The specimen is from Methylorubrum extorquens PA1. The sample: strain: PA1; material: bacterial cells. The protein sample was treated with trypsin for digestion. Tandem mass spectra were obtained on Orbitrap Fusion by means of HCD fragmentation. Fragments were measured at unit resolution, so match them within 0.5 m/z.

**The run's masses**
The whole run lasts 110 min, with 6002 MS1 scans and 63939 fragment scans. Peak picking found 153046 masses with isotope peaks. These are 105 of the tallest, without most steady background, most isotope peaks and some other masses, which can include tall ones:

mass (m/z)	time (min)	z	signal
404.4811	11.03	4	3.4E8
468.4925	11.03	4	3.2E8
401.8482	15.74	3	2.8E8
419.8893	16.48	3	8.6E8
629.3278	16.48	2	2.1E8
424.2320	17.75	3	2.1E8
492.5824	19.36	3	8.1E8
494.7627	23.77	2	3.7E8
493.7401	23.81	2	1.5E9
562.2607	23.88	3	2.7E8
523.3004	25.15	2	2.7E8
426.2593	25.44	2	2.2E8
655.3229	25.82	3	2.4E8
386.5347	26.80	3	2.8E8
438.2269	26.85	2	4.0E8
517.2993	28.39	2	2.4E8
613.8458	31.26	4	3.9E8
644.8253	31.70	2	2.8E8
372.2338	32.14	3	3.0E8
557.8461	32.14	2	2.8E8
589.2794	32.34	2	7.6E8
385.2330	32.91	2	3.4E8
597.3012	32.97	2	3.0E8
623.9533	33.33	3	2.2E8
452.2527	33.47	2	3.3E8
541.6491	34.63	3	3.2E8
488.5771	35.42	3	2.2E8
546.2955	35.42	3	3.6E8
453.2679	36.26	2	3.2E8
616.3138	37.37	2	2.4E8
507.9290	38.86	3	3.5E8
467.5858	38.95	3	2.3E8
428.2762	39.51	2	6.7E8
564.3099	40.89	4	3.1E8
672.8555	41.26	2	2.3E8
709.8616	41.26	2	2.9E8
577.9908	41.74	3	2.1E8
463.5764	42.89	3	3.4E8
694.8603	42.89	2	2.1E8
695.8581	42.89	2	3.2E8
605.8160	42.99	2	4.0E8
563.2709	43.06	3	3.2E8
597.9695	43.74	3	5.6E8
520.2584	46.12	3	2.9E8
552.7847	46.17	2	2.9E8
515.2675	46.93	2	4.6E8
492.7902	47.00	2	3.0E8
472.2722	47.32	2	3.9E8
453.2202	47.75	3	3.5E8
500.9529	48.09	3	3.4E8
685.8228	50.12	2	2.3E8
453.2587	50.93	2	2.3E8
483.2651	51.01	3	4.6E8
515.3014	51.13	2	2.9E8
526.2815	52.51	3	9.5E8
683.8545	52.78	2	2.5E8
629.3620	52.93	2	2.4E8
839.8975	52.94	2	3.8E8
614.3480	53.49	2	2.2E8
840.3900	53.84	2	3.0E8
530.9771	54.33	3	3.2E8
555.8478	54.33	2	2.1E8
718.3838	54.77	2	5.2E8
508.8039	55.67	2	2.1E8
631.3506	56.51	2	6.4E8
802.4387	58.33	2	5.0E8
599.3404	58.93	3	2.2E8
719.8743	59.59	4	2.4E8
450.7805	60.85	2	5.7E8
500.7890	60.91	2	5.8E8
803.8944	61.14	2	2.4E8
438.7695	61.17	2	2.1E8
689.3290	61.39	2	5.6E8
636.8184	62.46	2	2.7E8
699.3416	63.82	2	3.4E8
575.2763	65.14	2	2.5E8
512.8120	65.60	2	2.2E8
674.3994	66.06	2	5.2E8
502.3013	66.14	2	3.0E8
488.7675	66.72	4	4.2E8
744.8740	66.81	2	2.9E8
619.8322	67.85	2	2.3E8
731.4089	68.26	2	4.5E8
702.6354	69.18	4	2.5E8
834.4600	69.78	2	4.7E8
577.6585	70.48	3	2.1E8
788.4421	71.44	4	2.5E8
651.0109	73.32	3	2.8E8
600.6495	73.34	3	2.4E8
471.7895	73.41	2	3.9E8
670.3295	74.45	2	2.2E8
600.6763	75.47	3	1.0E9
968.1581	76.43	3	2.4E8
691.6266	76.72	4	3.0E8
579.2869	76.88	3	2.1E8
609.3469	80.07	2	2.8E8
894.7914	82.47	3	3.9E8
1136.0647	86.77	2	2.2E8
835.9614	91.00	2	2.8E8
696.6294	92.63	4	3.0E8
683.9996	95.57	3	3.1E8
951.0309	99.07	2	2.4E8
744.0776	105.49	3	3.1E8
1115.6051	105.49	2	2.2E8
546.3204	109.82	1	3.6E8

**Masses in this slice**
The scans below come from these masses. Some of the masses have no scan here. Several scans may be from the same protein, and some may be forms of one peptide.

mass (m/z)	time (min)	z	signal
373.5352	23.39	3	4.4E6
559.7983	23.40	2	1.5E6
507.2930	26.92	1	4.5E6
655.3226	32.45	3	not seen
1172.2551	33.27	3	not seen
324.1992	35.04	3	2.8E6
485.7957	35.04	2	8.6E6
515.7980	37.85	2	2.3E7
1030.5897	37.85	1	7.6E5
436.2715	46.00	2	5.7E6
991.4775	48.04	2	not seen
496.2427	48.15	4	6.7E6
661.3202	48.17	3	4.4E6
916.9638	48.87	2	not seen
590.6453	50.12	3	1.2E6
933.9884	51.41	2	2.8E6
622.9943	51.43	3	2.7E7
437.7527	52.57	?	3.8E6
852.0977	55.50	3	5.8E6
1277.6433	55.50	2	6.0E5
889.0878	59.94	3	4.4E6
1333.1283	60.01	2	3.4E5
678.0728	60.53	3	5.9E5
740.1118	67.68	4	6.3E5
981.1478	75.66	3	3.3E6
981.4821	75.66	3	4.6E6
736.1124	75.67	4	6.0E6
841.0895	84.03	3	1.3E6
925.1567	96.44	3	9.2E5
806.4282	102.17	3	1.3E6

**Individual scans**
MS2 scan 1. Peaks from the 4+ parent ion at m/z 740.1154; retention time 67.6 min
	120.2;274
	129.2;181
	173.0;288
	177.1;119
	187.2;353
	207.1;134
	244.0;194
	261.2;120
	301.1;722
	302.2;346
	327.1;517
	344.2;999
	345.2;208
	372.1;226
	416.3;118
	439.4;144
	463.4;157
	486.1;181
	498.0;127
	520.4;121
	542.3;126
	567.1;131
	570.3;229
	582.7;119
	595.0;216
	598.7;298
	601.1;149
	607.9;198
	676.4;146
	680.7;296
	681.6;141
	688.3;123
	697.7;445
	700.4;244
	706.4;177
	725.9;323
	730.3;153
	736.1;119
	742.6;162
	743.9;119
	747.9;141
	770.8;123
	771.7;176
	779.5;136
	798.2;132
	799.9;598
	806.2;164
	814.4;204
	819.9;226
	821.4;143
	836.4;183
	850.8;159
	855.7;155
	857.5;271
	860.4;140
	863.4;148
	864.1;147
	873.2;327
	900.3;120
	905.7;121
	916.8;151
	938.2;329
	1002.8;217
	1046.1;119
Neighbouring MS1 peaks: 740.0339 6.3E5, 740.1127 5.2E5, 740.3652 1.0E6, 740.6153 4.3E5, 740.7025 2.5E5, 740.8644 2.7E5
Interpretation: DGAQLGHVM(ox)SNSFGFGGTNATLVLKHPDA
Chance of being right: 90%
Could also be: none found
Ion assignments:
y4 439.4
y5 567.1
y7 779.5
y14^2 697.7
y15^2 770.8
y16^2 799.9
y17^2 873.2
y18^2 916.8
y26^3 905.7
b2 173.0
b3 244.0
b4 372.1
b6 542.3
b9^2 463.4
b14-H2O^2 700.4
a4 344.2
immonium F 120.2

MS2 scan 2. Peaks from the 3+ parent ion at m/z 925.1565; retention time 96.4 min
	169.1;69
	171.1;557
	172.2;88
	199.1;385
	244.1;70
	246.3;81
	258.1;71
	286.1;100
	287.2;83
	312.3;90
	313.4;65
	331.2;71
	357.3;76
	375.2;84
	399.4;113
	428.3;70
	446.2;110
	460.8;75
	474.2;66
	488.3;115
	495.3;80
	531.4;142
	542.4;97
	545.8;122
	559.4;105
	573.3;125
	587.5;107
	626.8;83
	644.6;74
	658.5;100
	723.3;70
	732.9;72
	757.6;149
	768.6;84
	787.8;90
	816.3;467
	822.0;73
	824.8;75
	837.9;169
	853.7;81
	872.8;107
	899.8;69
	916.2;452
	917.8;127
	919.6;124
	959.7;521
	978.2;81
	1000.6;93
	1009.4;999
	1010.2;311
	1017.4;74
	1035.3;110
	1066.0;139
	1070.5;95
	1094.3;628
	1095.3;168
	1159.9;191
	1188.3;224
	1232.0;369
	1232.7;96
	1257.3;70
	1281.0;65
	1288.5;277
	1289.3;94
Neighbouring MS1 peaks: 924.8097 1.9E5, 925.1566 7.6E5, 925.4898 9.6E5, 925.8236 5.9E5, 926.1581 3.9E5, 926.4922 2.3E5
Interpretation: VVISGMGIVSSIGNNTGEVLDSLREAR
Chance of being right: 99%
Could also be: none found
Ion assignments:
y2 246.3
y3 375.2
y4 531.4
y14^2 787.8
y15^2 816.3
y16^2 872.8
y17^2 916.2
y19^2 1009.4
y21^2 1094.3
y22^2 1159.9
y23^2 1188.3
y24^2 1232.0
y25^2 1288.5
b2 199.1
b3 312.3
b4 399.4
b6 587.5
b8 757.6
y3-H2O 357.3
a2 171.1
a5 428.3
a6 559.4
y8 or y18^2 959.7
y20^2 or b22^2 1066.0
parent-H2O^3 919.6

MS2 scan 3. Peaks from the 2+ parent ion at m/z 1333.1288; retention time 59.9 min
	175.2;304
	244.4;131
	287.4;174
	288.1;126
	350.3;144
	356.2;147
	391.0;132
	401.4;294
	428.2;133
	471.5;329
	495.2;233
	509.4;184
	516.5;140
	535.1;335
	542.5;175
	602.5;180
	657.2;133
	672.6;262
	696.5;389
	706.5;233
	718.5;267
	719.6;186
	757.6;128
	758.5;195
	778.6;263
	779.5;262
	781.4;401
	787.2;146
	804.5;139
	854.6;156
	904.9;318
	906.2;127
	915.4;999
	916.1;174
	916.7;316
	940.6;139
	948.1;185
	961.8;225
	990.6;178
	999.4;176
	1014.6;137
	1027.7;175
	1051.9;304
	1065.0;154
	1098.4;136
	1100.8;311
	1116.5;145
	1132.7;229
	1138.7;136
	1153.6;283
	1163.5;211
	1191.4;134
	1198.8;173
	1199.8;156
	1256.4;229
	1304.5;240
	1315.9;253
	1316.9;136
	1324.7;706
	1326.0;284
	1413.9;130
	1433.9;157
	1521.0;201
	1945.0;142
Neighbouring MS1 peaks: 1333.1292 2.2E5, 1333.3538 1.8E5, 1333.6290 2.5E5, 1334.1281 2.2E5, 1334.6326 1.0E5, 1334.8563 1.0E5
Interpretation: GVNYSISSAC(cam)ATSNHC(cam)IGNAAEIIR
Chance of being right: 90%
Could also be: none found
Ion assignments:
y1 175.2
y2 288.1
y3 401.4
y6 672.6
y14^2 778.6
y18 1945.0
b18^2 940.6
y10 or y21^2 1116.5

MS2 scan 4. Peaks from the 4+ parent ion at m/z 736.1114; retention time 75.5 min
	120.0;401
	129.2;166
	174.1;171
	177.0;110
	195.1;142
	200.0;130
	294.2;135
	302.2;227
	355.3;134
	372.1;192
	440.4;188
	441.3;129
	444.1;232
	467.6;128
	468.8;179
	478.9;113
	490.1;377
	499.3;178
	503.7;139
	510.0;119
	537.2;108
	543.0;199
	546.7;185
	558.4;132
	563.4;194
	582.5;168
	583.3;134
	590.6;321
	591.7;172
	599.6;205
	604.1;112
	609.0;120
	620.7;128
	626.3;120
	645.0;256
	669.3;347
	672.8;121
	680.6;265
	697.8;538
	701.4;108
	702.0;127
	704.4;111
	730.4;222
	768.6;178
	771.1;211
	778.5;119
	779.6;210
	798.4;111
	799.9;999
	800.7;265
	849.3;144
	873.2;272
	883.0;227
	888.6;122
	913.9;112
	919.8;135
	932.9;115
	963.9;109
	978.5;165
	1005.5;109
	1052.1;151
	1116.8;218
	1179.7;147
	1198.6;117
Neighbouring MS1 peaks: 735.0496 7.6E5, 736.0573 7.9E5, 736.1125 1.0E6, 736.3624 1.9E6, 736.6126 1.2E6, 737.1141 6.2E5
Compared with scan 1, the neutral mass is about 16.02 Da lighter. Shared peaks include scan 1's b4, y7, y14^2, y15^2, y16^2 and y17^2.
Interpretation: DGAQLGHVMSNSFGFGGTNATLVLKHPDA
Chance of being right: 90%
Could also be: none found
Ion assignments:
y3 302.2
y6 680.6
y7 779.6
y13^2 669.3
y14^2 697.8
y15^2 771.1
y16^2 799.9
y17^2 873.2
b4 372.1
b8 778.5
b12^2 599.6
b14^2 701.4
b10-H2O 978.5
immonium F 120.0

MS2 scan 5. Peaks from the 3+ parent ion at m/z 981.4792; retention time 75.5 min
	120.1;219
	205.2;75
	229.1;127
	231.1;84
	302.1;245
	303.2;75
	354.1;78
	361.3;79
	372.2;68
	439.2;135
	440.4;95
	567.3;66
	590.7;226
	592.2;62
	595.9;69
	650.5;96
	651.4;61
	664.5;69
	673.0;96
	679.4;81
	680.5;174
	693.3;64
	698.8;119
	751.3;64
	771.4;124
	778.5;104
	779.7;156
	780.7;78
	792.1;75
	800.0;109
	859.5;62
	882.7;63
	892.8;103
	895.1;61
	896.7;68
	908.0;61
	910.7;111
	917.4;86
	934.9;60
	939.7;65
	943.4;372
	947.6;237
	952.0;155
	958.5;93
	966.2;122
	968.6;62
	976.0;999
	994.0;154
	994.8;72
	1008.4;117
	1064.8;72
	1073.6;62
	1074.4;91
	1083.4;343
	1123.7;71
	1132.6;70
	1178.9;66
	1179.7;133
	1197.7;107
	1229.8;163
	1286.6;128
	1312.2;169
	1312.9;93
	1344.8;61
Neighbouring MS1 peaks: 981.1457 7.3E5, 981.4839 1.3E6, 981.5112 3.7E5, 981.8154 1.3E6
Relative to scan 4, this peptide measures about 1.00 Da heavier. Shared peaks include that scan's b4, b8, y3, y6, y7, y15^2 and y16^2.
Interpretation: DGAQLGHVMSNSFGFGGTN(deam)ATLVLKHPDA
Chance of being right: 90%
Could also be: none found
Ion assignments:
y2 205.2
y3 302.1
y4 439.2
y5 567.3
y6 680.5
y7 779.7
y8 892.8
y10 1064.8
y11 1179.7
y15^2 771.4
y16^2 800.0
y18^2 917.4
y21^2 1083.4
y24^2 1229.8
y25^2 1286.6
y28^3 943.4
b4 372.2
b7 679.4
b8 778.5
b12 1197.7
b13 1344.8
b18^2 882.7
b28^3 952.0
b4-H2O 354.1
b22-H2O^2 1073.6
b26-H2O^2 1312.2
a10 968.6
y11^2 or b12-H2O^2 590.7
b13^2 or y20-H2O^3 673.0
immonium F 120.1
y7 M+1 780.7

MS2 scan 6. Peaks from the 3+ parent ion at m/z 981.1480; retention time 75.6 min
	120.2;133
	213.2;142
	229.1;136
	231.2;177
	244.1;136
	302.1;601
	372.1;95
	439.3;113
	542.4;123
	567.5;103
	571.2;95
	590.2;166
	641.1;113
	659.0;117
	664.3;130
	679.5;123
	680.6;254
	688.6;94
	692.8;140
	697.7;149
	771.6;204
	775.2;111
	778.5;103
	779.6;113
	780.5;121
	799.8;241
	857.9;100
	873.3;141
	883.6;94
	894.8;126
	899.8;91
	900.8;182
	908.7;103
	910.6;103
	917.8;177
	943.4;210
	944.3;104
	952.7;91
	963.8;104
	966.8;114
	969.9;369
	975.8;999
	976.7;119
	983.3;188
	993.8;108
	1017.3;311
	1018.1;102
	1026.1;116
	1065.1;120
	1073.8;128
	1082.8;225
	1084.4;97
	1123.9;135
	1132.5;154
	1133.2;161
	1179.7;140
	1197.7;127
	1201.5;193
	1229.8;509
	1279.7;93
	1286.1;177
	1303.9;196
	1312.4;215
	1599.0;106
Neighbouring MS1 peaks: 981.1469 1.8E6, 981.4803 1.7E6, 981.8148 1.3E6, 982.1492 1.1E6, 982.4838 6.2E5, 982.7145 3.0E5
The same neutral mass as scan 4, in a different charge state and at about the same time. Shared peaks include that scan's b4, b8, y3, y6, y7, y14^2 and y16^2.
Interpretation: DGAQLGHVMSNSFGFGGTNATLVLKHPDA
Chance of being right: 99%
Could also be: none found
Ion assignments:
y3 302.1
y4 439.3
y5 567.5
y6 680.6
y7 779.6
y9 993.8
y12 1279.7
y14^2 697.7
y16^2 799.8
y20^2 1017.3
y21^2 1082.8
y22^2 1132.5
y25^2 1286.1
b3 244.1
b4 372.1
b6 542.4
b7 679.5
b8 778.5
b12 1197.7
b15^2 775.2
y14-H2O^2 688.6
y17^2 or b18-H2O^2 873.3
immonium F 120.2

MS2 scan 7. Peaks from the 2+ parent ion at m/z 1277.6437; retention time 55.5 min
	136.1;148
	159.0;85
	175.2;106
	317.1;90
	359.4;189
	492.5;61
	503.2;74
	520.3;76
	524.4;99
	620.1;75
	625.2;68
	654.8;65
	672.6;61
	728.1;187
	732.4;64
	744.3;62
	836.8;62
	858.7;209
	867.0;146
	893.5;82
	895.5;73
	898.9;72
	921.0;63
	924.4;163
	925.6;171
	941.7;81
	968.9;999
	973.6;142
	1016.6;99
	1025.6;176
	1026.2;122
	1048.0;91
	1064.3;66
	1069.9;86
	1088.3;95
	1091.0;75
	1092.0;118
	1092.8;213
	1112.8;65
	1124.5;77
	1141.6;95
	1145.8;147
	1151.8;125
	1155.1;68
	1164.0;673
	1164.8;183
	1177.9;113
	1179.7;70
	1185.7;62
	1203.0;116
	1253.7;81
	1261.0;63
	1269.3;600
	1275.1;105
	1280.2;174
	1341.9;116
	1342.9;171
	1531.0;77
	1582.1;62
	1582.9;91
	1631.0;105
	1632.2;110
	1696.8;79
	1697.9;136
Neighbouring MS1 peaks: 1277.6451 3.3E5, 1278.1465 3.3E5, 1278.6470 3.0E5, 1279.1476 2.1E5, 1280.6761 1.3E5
Interpretation: IDYINPHATSTPVGDDKEIEAIR
Chance of being right: 99%
Could also be: none found
Ion assignments:
y1 175.2
y3 359.4
y7 858.7
y8 973.6
y10 1145.8
y12 1341.9
y15 1631.0
y18^2 968.9
y21^2 1164.0
b8 924.4
b9 1025.6
b10 1112.8
b15 1582.1
b16 1696.8
y19-H2O^2 1016.6
a11 1185.7
immonium Y 136.1

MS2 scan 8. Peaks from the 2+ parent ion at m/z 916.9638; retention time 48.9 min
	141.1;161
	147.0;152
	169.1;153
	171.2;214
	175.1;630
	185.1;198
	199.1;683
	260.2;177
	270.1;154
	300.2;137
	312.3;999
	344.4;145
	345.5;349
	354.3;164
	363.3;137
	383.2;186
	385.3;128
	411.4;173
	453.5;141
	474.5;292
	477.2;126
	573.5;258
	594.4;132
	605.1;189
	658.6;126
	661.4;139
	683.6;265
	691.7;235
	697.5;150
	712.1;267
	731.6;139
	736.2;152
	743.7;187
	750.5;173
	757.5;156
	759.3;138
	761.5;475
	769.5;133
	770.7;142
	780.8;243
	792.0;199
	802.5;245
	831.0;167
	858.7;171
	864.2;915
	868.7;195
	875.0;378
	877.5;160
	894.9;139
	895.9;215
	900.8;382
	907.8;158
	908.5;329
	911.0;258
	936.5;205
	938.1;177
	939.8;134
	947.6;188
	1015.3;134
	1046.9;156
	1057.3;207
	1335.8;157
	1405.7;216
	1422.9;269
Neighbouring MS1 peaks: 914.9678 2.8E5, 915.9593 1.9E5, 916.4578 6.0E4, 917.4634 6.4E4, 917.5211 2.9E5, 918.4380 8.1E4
Interpretation: VVIVSNNC(cam)TDGTVEAVR
Chance of being right: 99%
Could also be: none found
Ion assignments:
y1 175.1
y3 345.5
y5 573.5
y7 731.6
y9 947.6
y12 1335.8
y13 1422.9
y13^2 712.1
y14^2 761.5
b2 199.1
b3 312.3
b4 411.4
y13-NH3 1405.7
b6-H2O 594.4
a2 171.2
y4 or y9^2 474.5

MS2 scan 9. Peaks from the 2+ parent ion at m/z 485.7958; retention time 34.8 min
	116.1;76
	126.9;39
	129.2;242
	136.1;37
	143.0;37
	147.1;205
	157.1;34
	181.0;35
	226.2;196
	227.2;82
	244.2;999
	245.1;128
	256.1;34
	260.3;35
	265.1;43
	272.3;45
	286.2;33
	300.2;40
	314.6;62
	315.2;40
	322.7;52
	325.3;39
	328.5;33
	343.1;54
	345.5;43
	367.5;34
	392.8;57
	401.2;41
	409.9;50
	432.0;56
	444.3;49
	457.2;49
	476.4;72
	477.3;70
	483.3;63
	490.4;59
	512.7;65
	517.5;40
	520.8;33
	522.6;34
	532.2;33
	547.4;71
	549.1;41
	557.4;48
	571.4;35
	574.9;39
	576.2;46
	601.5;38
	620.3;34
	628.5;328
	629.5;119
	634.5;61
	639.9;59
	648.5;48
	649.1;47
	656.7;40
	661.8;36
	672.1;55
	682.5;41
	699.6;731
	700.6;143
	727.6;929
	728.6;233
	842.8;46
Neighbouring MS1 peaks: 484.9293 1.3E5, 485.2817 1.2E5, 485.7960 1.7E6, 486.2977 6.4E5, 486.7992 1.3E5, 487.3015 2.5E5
Interpretation: RVGPFAVPK
Chance of being right: 99%
Could also be: none found
Ion assignments:
y1 147.1
y2 244.2
b2 256.1
b5 557.4
b6 628.5
b7 727.6
y2-H2O 226.2
y3-H2O 325.3
a1 or y1-H2O 129.2
b6 M+1 629.5
b7 M+1 728.6

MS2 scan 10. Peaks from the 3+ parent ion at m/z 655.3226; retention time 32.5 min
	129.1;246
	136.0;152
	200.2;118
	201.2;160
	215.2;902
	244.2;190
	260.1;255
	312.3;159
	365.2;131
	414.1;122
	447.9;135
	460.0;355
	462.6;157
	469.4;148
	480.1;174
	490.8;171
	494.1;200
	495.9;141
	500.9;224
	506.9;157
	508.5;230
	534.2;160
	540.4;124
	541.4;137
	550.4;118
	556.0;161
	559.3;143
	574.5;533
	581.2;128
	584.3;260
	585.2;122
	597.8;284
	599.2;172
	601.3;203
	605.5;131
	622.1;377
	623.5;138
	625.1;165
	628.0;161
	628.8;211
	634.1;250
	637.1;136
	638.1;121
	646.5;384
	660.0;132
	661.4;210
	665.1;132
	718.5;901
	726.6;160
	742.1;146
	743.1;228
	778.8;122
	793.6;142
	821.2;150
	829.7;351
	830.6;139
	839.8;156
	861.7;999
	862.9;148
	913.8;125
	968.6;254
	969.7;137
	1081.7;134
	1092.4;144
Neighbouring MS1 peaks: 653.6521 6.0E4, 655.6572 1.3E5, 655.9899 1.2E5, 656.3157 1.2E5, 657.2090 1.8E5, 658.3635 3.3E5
Interpretation: EISNDRTGIIM(ox)GSGGPSTR
Chance of being right: 99%
Could also be: none found
Ion assignments:
y4 460.0
y6 574.5
y7 661.4
y8 718.5
y17^2 861.7
b5 559.3
b9^2 494.1
b10^2 550.4
b3-H2O 312.3
a2 215.2
b10-H2O^2 or b5-H2O 541.4

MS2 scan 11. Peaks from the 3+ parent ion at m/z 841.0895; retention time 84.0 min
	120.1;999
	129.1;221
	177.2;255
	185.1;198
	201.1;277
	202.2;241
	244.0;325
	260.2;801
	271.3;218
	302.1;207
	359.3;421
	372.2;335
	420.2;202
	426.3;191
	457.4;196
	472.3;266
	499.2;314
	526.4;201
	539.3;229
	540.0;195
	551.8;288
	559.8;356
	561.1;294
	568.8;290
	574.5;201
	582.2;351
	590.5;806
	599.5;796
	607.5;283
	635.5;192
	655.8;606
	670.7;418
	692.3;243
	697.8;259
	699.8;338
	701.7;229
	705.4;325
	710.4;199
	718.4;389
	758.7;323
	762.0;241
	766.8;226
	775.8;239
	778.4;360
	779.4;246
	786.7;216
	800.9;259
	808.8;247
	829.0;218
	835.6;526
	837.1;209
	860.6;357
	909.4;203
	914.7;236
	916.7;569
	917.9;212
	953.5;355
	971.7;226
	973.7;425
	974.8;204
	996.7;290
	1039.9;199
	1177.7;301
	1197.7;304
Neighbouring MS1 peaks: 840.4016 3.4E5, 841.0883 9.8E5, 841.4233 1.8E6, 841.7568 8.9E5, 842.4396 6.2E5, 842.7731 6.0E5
Against scan 4, this peptide measures about 420.17 Da lighter. The peaks in common include scan 4's b4, b8, b12^2 and b14^2. Moved by the same mass, divided by the ion's charge: that scan's y6 to 260.2 (y2 here), y7 to 359.3 (y3 here), y15^2 to 561.1 (y11^2 here).
Interpretation: DGAQLGHVMSNSFGFGGTNATLVLK
Chance of being right: 99%
Could also be: none found
Ion assignments:
y2 260.2
y3 359.3
y4 472.3
y7 758.7
y9 916.7
y10 973.7
y11^2 561.1
y12 1177.7
b3 244.0
b4 372.2
b8 778.4
b9 909.4
b10 996.7
b10^2 499.2
b12 1197.7
b12^2 599.5
b14^2 701.7
y1-H2O 129.1
b12-H2O^2 590.5
a5 457.4
immonium F 120.1
y9 M+1 917.9
y10 M+1 974.8

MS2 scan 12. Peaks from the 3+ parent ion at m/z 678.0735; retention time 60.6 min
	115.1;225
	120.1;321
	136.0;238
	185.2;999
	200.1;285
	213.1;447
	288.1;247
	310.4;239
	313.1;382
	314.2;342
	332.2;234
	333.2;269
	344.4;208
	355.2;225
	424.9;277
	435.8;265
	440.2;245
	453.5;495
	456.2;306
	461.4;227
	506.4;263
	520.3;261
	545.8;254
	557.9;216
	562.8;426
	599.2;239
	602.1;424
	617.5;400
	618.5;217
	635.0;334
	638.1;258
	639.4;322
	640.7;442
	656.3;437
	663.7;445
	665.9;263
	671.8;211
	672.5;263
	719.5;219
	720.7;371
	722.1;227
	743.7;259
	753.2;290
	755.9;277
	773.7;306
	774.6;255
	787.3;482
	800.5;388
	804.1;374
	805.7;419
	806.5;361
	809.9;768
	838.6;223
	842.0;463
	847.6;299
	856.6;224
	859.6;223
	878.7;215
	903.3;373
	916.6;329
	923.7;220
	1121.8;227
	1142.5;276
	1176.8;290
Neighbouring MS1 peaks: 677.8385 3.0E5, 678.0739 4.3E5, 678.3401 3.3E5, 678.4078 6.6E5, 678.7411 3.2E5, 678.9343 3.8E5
Interpretation: unknown

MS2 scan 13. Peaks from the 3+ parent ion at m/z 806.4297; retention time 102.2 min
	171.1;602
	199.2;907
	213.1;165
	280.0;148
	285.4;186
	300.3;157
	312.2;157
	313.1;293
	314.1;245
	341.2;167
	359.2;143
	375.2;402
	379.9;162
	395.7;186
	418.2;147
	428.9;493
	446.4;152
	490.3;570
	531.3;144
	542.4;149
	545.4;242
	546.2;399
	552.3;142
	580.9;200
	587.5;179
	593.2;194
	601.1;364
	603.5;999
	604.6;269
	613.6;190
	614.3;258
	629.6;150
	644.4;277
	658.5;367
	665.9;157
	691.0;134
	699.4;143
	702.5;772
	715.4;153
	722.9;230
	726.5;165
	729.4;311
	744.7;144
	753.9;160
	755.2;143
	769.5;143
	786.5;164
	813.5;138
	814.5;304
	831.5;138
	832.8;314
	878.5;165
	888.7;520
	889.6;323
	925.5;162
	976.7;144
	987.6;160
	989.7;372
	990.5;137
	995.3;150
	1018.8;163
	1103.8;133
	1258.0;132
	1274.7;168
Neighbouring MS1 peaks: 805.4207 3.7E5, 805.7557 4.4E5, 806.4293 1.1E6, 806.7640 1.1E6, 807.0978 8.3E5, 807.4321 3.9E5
Compared with scan 2, this peptide measures about 356.18 Da lighter. Shared peaks include that scan's b2, b3 and b6.
Interpretation: VVISGMGIVSSIGNNTGEVLDSLR
Chance of being right: 99%
Could also be: none found
Ion assignments:
y3 375.2
y4 490.3
y5 603.5
y6 702.5
y7 831.5
y8 888.7
y9 989.7
y10 1103.8
y12 1274.7
b2 199.2
b3 312.2
b6 587.5
b7 644.4
b9^2 428.9
b13^2 601.1
y7-H2O 813.5
a2 171.1
y5 M+1 604.6
y8 M+1 889.6
y9 M+1 990.5

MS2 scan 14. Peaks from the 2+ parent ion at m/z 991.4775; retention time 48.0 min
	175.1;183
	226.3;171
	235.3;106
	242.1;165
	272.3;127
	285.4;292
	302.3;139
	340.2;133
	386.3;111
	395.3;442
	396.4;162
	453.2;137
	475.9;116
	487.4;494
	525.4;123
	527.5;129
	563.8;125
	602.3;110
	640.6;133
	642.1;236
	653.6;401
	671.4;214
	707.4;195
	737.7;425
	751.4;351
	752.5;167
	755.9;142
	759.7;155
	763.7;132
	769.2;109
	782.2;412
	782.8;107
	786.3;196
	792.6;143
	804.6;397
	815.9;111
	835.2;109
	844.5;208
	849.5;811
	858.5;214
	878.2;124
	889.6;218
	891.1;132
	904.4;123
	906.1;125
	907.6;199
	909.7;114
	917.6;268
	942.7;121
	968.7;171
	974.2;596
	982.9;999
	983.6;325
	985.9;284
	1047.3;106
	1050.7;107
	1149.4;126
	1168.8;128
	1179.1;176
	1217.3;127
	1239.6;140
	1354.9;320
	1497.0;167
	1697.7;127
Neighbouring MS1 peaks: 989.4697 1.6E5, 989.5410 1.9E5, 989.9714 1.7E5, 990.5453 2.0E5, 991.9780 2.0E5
Interpretation: FHGGGTAWNHIAMDQAIR
Chance of being right: 99%
Could also be: none found
Ion assignments:
y1 175.1
y4 487.4
y5 602.3
y7 804.6
y8 917.6
y10 1168.8
y11 1354.9
y14^2 792.6
y16 1697.7
y16^2 849.5
b2 285.4
parent-H2O^2 982.9

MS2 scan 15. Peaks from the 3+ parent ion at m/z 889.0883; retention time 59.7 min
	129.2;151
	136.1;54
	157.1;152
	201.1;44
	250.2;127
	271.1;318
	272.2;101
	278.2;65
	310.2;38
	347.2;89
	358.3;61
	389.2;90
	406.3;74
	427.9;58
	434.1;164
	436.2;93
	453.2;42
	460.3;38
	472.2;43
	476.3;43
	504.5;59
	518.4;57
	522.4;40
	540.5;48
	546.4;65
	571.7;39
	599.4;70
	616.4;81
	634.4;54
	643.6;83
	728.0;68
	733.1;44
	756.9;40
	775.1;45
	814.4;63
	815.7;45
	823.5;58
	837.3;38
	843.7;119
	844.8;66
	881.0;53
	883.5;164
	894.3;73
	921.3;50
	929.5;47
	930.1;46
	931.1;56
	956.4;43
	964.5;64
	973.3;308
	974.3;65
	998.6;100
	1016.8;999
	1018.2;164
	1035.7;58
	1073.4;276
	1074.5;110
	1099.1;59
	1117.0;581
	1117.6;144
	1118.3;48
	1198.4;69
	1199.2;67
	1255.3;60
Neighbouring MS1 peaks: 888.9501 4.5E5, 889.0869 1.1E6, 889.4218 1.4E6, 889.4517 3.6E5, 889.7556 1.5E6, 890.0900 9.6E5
Interpretation: GVNYSISSAC(cam)ATSNHC(cam)IGNAAEIIR
Chance of being right: 99%
Could also be: none found
Ion assignments:
y3^2 201.1
y8 843.7
y9 956.4
y13^2 728.0
y17^2 929.5
y18^2 973.3
y19^2 1016.8
y20^2 1073.4
y21^2 1117.0
y22^2 1198.4
y23^2 1255.3
b2 157.1
b3 271.1
b4 434.1
b6 634.4
b6-H2O 616.4
a2 129.2
parent-H2O^3 883.5
immonium Y 136.1
y8 M+1 844.8

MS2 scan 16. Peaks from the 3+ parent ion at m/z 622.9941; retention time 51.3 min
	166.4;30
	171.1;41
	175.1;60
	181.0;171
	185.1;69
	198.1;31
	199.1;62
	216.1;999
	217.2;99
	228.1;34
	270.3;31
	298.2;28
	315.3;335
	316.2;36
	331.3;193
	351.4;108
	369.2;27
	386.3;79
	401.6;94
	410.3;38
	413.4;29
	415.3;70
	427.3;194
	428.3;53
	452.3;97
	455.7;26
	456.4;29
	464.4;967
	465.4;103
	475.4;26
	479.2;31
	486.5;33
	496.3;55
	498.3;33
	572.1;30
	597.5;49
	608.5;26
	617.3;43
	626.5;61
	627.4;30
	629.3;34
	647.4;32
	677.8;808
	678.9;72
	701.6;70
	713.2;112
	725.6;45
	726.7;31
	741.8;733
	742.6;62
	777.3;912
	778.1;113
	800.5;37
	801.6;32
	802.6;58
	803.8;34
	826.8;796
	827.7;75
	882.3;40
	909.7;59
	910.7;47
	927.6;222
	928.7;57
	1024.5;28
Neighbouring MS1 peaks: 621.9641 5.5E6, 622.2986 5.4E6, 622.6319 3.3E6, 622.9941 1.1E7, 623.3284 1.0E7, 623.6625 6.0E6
Interpretation: SQVAGAPTIDPEGVVDRR
Chance of being right: 99%
Could also be: none found
Ion assignments:
y1 175.1
y2 331.3
y6 701.6
y6^2 351.4
y8 927.6
y8^2 464.4
y12^2 677.8
y12^3 452.3
y13^2 713.2
y14^2 741.8
y15^2 777.3
y16^2 826.8
b2 216.1
b3 315.3
b4 386.3
y5-H2O 626.5
y8-H2O 909.7
b6-H2O 496.3
y8 M+1 928.7

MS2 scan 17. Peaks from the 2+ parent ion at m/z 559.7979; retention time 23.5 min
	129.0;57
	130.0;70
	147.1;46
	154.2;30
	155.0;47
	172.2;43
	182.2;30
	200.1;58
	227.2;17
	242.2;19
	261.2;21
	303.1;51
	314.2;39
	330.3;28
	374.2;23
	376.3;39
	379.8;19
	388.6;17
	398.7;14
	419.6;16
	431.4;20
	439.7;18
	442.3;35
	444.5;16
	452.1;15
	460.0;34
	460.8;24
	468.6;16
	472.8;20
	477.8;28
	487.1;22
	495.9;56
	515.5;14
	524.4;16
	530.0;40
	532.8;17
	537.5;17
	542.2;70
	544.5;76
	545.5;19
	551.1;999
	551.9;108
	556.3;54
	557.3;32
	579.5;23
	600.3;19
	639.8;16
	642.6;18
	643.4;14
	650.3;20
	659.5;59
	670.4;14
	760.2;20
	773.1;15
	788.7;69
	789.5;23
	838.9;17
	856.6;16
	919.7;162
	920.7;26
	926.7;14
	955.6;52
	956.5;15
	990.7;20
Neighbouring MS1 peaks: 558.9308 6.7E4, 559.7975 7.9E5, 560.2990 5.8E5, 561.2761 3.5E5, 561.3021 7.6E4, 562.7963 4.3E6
Interpretation: QAMEDLKGVK
Chance of being right: 99%
Could also be: none found
Ion assignments:
y1 147.1
y4 431.4
y5 544.5
y6 659.5
y6^2 330.3
y8 919.7
y9 990.7
y9^2 495.9
b2 200.1
y1-H2O 129.0
y1-NH3 130.0
b2-H2O 182.2
b3-NH3 314.2
b4-H2O 442.3
b9-NH3 955.6
a2 172.2
parent-H2O^2 551.1
y5 M+1 545.5
y8 M+1 920.7
b9-NH3 M+1 956.5

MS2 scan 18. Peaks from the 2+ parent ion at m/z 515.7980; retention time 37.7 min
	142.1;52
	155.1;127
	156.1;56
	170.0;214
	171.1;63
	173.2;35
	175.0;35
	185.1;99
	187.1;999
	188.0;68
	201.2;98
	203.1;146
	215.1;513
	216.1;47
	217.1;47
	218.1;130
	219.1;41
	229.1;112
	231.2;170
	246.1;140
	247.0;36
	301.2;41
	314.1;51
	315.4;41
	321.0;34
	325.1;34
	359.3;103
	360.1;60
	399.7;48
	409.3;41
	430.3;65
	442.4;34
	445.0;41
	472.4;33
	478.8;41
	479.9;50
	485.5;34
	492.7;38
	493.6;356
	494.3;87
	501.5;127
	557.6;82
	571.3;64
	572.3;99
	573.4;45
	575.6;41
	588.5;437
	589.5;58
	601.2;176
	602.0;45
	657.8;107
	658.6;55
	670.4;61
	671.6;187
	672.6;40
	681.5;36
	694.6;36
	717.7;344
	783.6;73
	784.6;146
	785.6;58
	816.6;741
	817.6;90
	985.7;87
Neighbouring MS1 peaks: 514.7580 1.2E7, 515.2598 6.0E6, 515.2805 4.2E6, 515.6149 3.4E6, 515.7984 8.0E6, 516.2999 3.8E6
Interpretation: TIVESAAIAR
Chance of being right: 99%
Could also be: none found
Ion assignments:
y2 246.1
y3 359.3
y4 430.3
y5 501.5
y6 588.5
y7 717.7
y8 816.6
b2 215.1
b6 601.2
y2-NH3 229.1
y6-NH3 571.3
a2 187.1
y6 M+1 589.5
y8 M+1 817.6

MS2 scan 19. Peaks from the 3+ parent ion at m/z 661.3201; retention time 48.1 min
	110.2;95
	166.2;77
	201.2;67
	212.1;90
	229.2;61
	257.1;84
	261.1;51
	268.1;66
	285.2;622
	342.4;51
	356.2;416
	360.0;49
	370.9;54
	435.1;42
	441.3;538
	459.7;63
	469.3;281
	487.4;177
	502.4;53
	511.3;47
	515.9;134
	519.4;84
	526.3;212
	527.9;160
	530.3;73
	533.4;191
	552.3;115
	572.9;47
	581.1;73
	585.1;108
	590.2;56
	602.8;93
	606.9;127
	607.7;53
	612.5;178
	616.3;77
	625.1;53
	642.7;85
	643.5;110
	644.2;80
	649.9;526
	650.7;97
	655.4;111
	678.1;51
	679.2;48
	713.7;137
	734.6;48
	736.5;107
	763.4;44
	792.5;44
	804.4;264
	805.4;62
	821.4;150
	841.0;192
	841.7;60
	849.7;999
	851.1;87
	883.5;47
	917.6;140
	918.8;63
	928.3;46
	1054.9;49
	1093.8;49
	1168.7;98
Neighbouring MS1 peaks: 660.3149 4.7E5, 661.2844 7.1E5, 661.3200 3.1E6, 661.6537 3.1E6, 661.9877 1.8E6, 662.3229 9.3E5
The same neutral mass as scan 14, at another charge and at about the same time. Shared peaks include scan 14's b2, y4, y7, y8, y10, y14^2 and y16^2.
Interpretation: FHGGGTAWNHIAMDQAIR
Chance of being right: 99%
Could also be: none found
Ion assignments:
y4 487.4
y7 804.4
y8 917.6
y9^2 527.9
y10 1168.7
y10^2 585.1
y11^2 678.1
y12^2 713.7
y14^2 792.5
y15^2 821.4
y16^2 849.7
y17^3 612.5
b2 285.2
b10^2 533.4
b10^3 356.2
a2 257.1
parent-H2O^3 655.4
immonium H 110.2
y7 M+1 805.4

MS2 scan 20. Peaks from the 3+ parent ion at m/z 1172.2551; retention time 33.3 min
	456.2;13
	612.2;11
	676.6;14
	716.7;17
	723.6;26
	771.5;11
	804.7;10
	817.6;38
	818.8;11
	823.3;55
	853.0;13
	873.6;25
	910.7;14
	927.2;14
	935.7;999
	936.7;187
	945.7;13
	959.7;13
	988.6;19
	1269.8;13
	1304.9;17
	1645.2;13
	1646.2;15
Interpretation: unassigned

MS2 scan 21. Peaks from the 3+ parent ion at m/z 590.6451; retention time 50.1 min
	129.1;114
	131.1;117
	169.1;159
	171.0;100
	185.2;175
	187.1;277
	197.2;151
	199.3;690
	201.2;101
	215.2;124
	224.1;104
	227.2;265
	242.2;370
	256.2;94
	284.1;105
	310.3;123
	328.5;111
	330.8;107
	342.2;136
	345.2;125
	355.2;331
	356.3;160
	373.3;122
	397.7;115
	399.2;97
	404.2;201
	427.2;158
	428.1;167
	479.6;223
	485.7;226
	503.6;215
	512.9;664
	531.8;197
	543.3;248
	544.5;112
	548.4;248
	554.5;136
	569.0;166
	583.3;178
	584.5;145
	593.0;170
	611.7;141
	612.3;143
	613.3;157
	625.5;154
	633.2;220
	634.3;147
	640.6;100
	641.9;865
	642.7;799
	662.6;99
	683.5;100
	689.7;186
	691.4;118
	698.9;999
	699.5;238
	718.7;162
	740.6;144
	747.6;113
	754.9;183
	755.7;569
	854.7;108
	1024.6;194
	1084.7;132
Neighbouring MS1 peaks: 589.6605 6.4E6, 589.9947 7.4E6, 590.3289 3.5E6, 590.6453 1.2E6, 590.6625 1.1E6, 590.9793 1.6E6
Interpretation: LIEATFAPSEAHVGTAR
Chance of being right: 70%
Could also be: none found
Ion assignments:
y4 404.2
y6 640.6
y10 1024.6
y10^2 512.9
y11^2 548.4
b2 227.2
b4 427.2
y14-H2O^2 698.9
b12-H2O^2 625.5
a2 199.3

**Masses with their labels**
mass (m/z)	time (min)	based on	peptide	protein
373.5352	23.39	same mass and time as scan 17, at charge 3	QAMEDLKGVK	3-oxoacyl-[acyl-carrier-protein] synthase 1 (A0A1S1P8F4)
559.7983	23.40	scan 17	QAMEDLKGVK	3-oxoacyl-[acyl-carrier-protein] synthase 1 (A0A1S1P8F4)
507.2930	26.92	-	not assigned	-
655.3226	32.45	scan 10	EISNDRTGIIM(ox)GSGGPSTR	3-oxoacyl-[acyl-carrier-protein] synthase 1 (A0A1S1P8F4)
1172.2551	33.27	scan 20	not assigned	-
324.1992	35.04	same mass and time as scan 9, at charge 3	RVGPFAVPK	3-oxoacyl-[acyl-carrier-protein] synthase 1 (A0A1S1P8F4)
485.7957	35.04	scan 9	RVGPFAVPK	3-oxoacyl-[acyl-carrier-protein] synthase 1 (A0A1S1P8F4)
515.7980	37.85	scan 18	TIVESAAIAR	3-oxoacyl-[acyl-carrier-protein] synthase 1 (A0A1S1P8F4)
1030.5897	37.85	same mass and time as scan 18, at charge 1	TIVESAAIAR	3-oxoacyl-[acyl-carrier-protein] synthase 1 (A0A1S1P8F4)
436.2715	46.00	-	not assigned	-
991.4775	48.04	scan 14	FHGGGTAWNHIAMDQAIR	3-oxoacyl-[acyl-carrier-protein] synthase 1 (A0A1S1P8F4)
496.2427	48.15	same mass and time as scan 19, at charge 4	FHGGGTAWNHIAMDQAIR	3-oxoacyl-[acyl-carrier-protein] synthase 1 (A0A1S1P8F4)
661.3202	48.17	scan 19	FHGGGTAWNHIAMDQAIR	3-oxoacyl-[acyl-carrier-protein] synthase 1 (A0A1S1P8F4)
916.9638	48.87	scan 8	VVIVSNNC(cam)TDGTVEAVR	Glycosyltransferase (A0AAX3WIA3)
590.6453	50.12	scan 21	LIEATFAPSEAHVGTAR (uncertain)	Glycosyltransferase (A0AAX3WIA3), if the peptide is right
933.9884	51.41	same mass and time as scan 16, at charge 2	SQVAGAPTIDPEGVVDRR	3-oxoacyl-[acyl-carrier-protein] synthase 1 (A0A1S1P8F4)
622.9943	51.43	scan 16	SQVAGAPTIDPEGVVDRR	3-oxoacyl-[acyl-carrier-protein] synthase 1 (A0A1S1P8F4)
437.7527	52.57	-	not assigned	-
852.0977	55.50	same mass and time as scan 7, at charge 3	IDYINPHATSTPVGDDKEIEAIR	3-oxoacyl-[acyl-carrier-protein] synthase 1 (A0A1S1P8F4)
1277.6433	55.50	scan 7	IDYINPHATSTPVGDDKEIEAIR	3-oxoacyl-[acyl-carrier-protein] synthase 1 (A0A1S1P8F4)
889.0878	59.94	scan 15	GVNYSISSAC(cam)ATSNHC(cam)IGNAAEIIR	3-oxoacyl-[acyl-carrier-protein] synthase 1 (A0A1S1P8F4)
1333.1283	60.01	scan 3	GVNYSISSAC(cam)ATSNHC(cam)IGNAAEIIR	3-oxoacyl-[acyl-carrier-protein] synthase 1 (A0A1S1P8F4)
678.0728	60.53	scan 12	not assigned	-
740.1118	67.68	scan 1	DGAQLGHVM(ox)SNSFGFGGTNATLVLKHPDA	3-oxoacyl-[acyl-carrier-protein] synthase 1 (A0A1S1P8F4)
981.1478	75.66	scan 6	DGAQLGHVMSNSFGFGGTNATLVLKHPDA	3-oxoacyl-[acyl-carrier-protein] synthase 1 (A0A1S1P8F4)
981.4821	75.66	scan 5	DGAQLGHVMSNSFGFGGTN(deam)ATLVLKHPDA	3-oxoacyl-[acyl-carrier-protein] synthase 1 (A0A1S1P8F4)
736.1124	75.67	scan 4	DGAQLGHVMSNSFGFGGTNATLVLKHPDA	3-oxoacyl-[acyl-carrier-protein] synthase 1 (A0A1S1P8F4)
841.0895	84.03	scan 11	DGAQLGHVMSNSFGFGGTNATLVLK	3-oxoacyl-[acyl-carrier-protein] synthase 1 (A0A1S1P8F4)
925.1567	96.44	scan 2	VVISGMGIVSSIGNNTGEVLDSLREAR	3-oxoacyl-[acyl-carrier-protein] synthase 1 (A0A1S1P8F4)
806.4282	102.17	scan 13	VVISGMGIVSSIGNNTGEVLDSLR	3-oxoacyl-[acyl-carrier-protein] synthase 1 (A0A1S1P8F4)

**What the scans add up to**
- Scans 1, 2, 3, 4, 5, 6, 7, 9, 10, 11, 13, 14, 15, 16, 17, 18 and 19: 12 peptides of 3-oxoacyl-[acyl-carrier-protein] synthase 1 (BK022_06490, A0A1S1P8F4, Methylorubrum extorquens). These scans cover residues 4-30, 46-63, 67-84, 92-120, 126-134, 152-176, 281-313 and 380-408 of its 408 residues.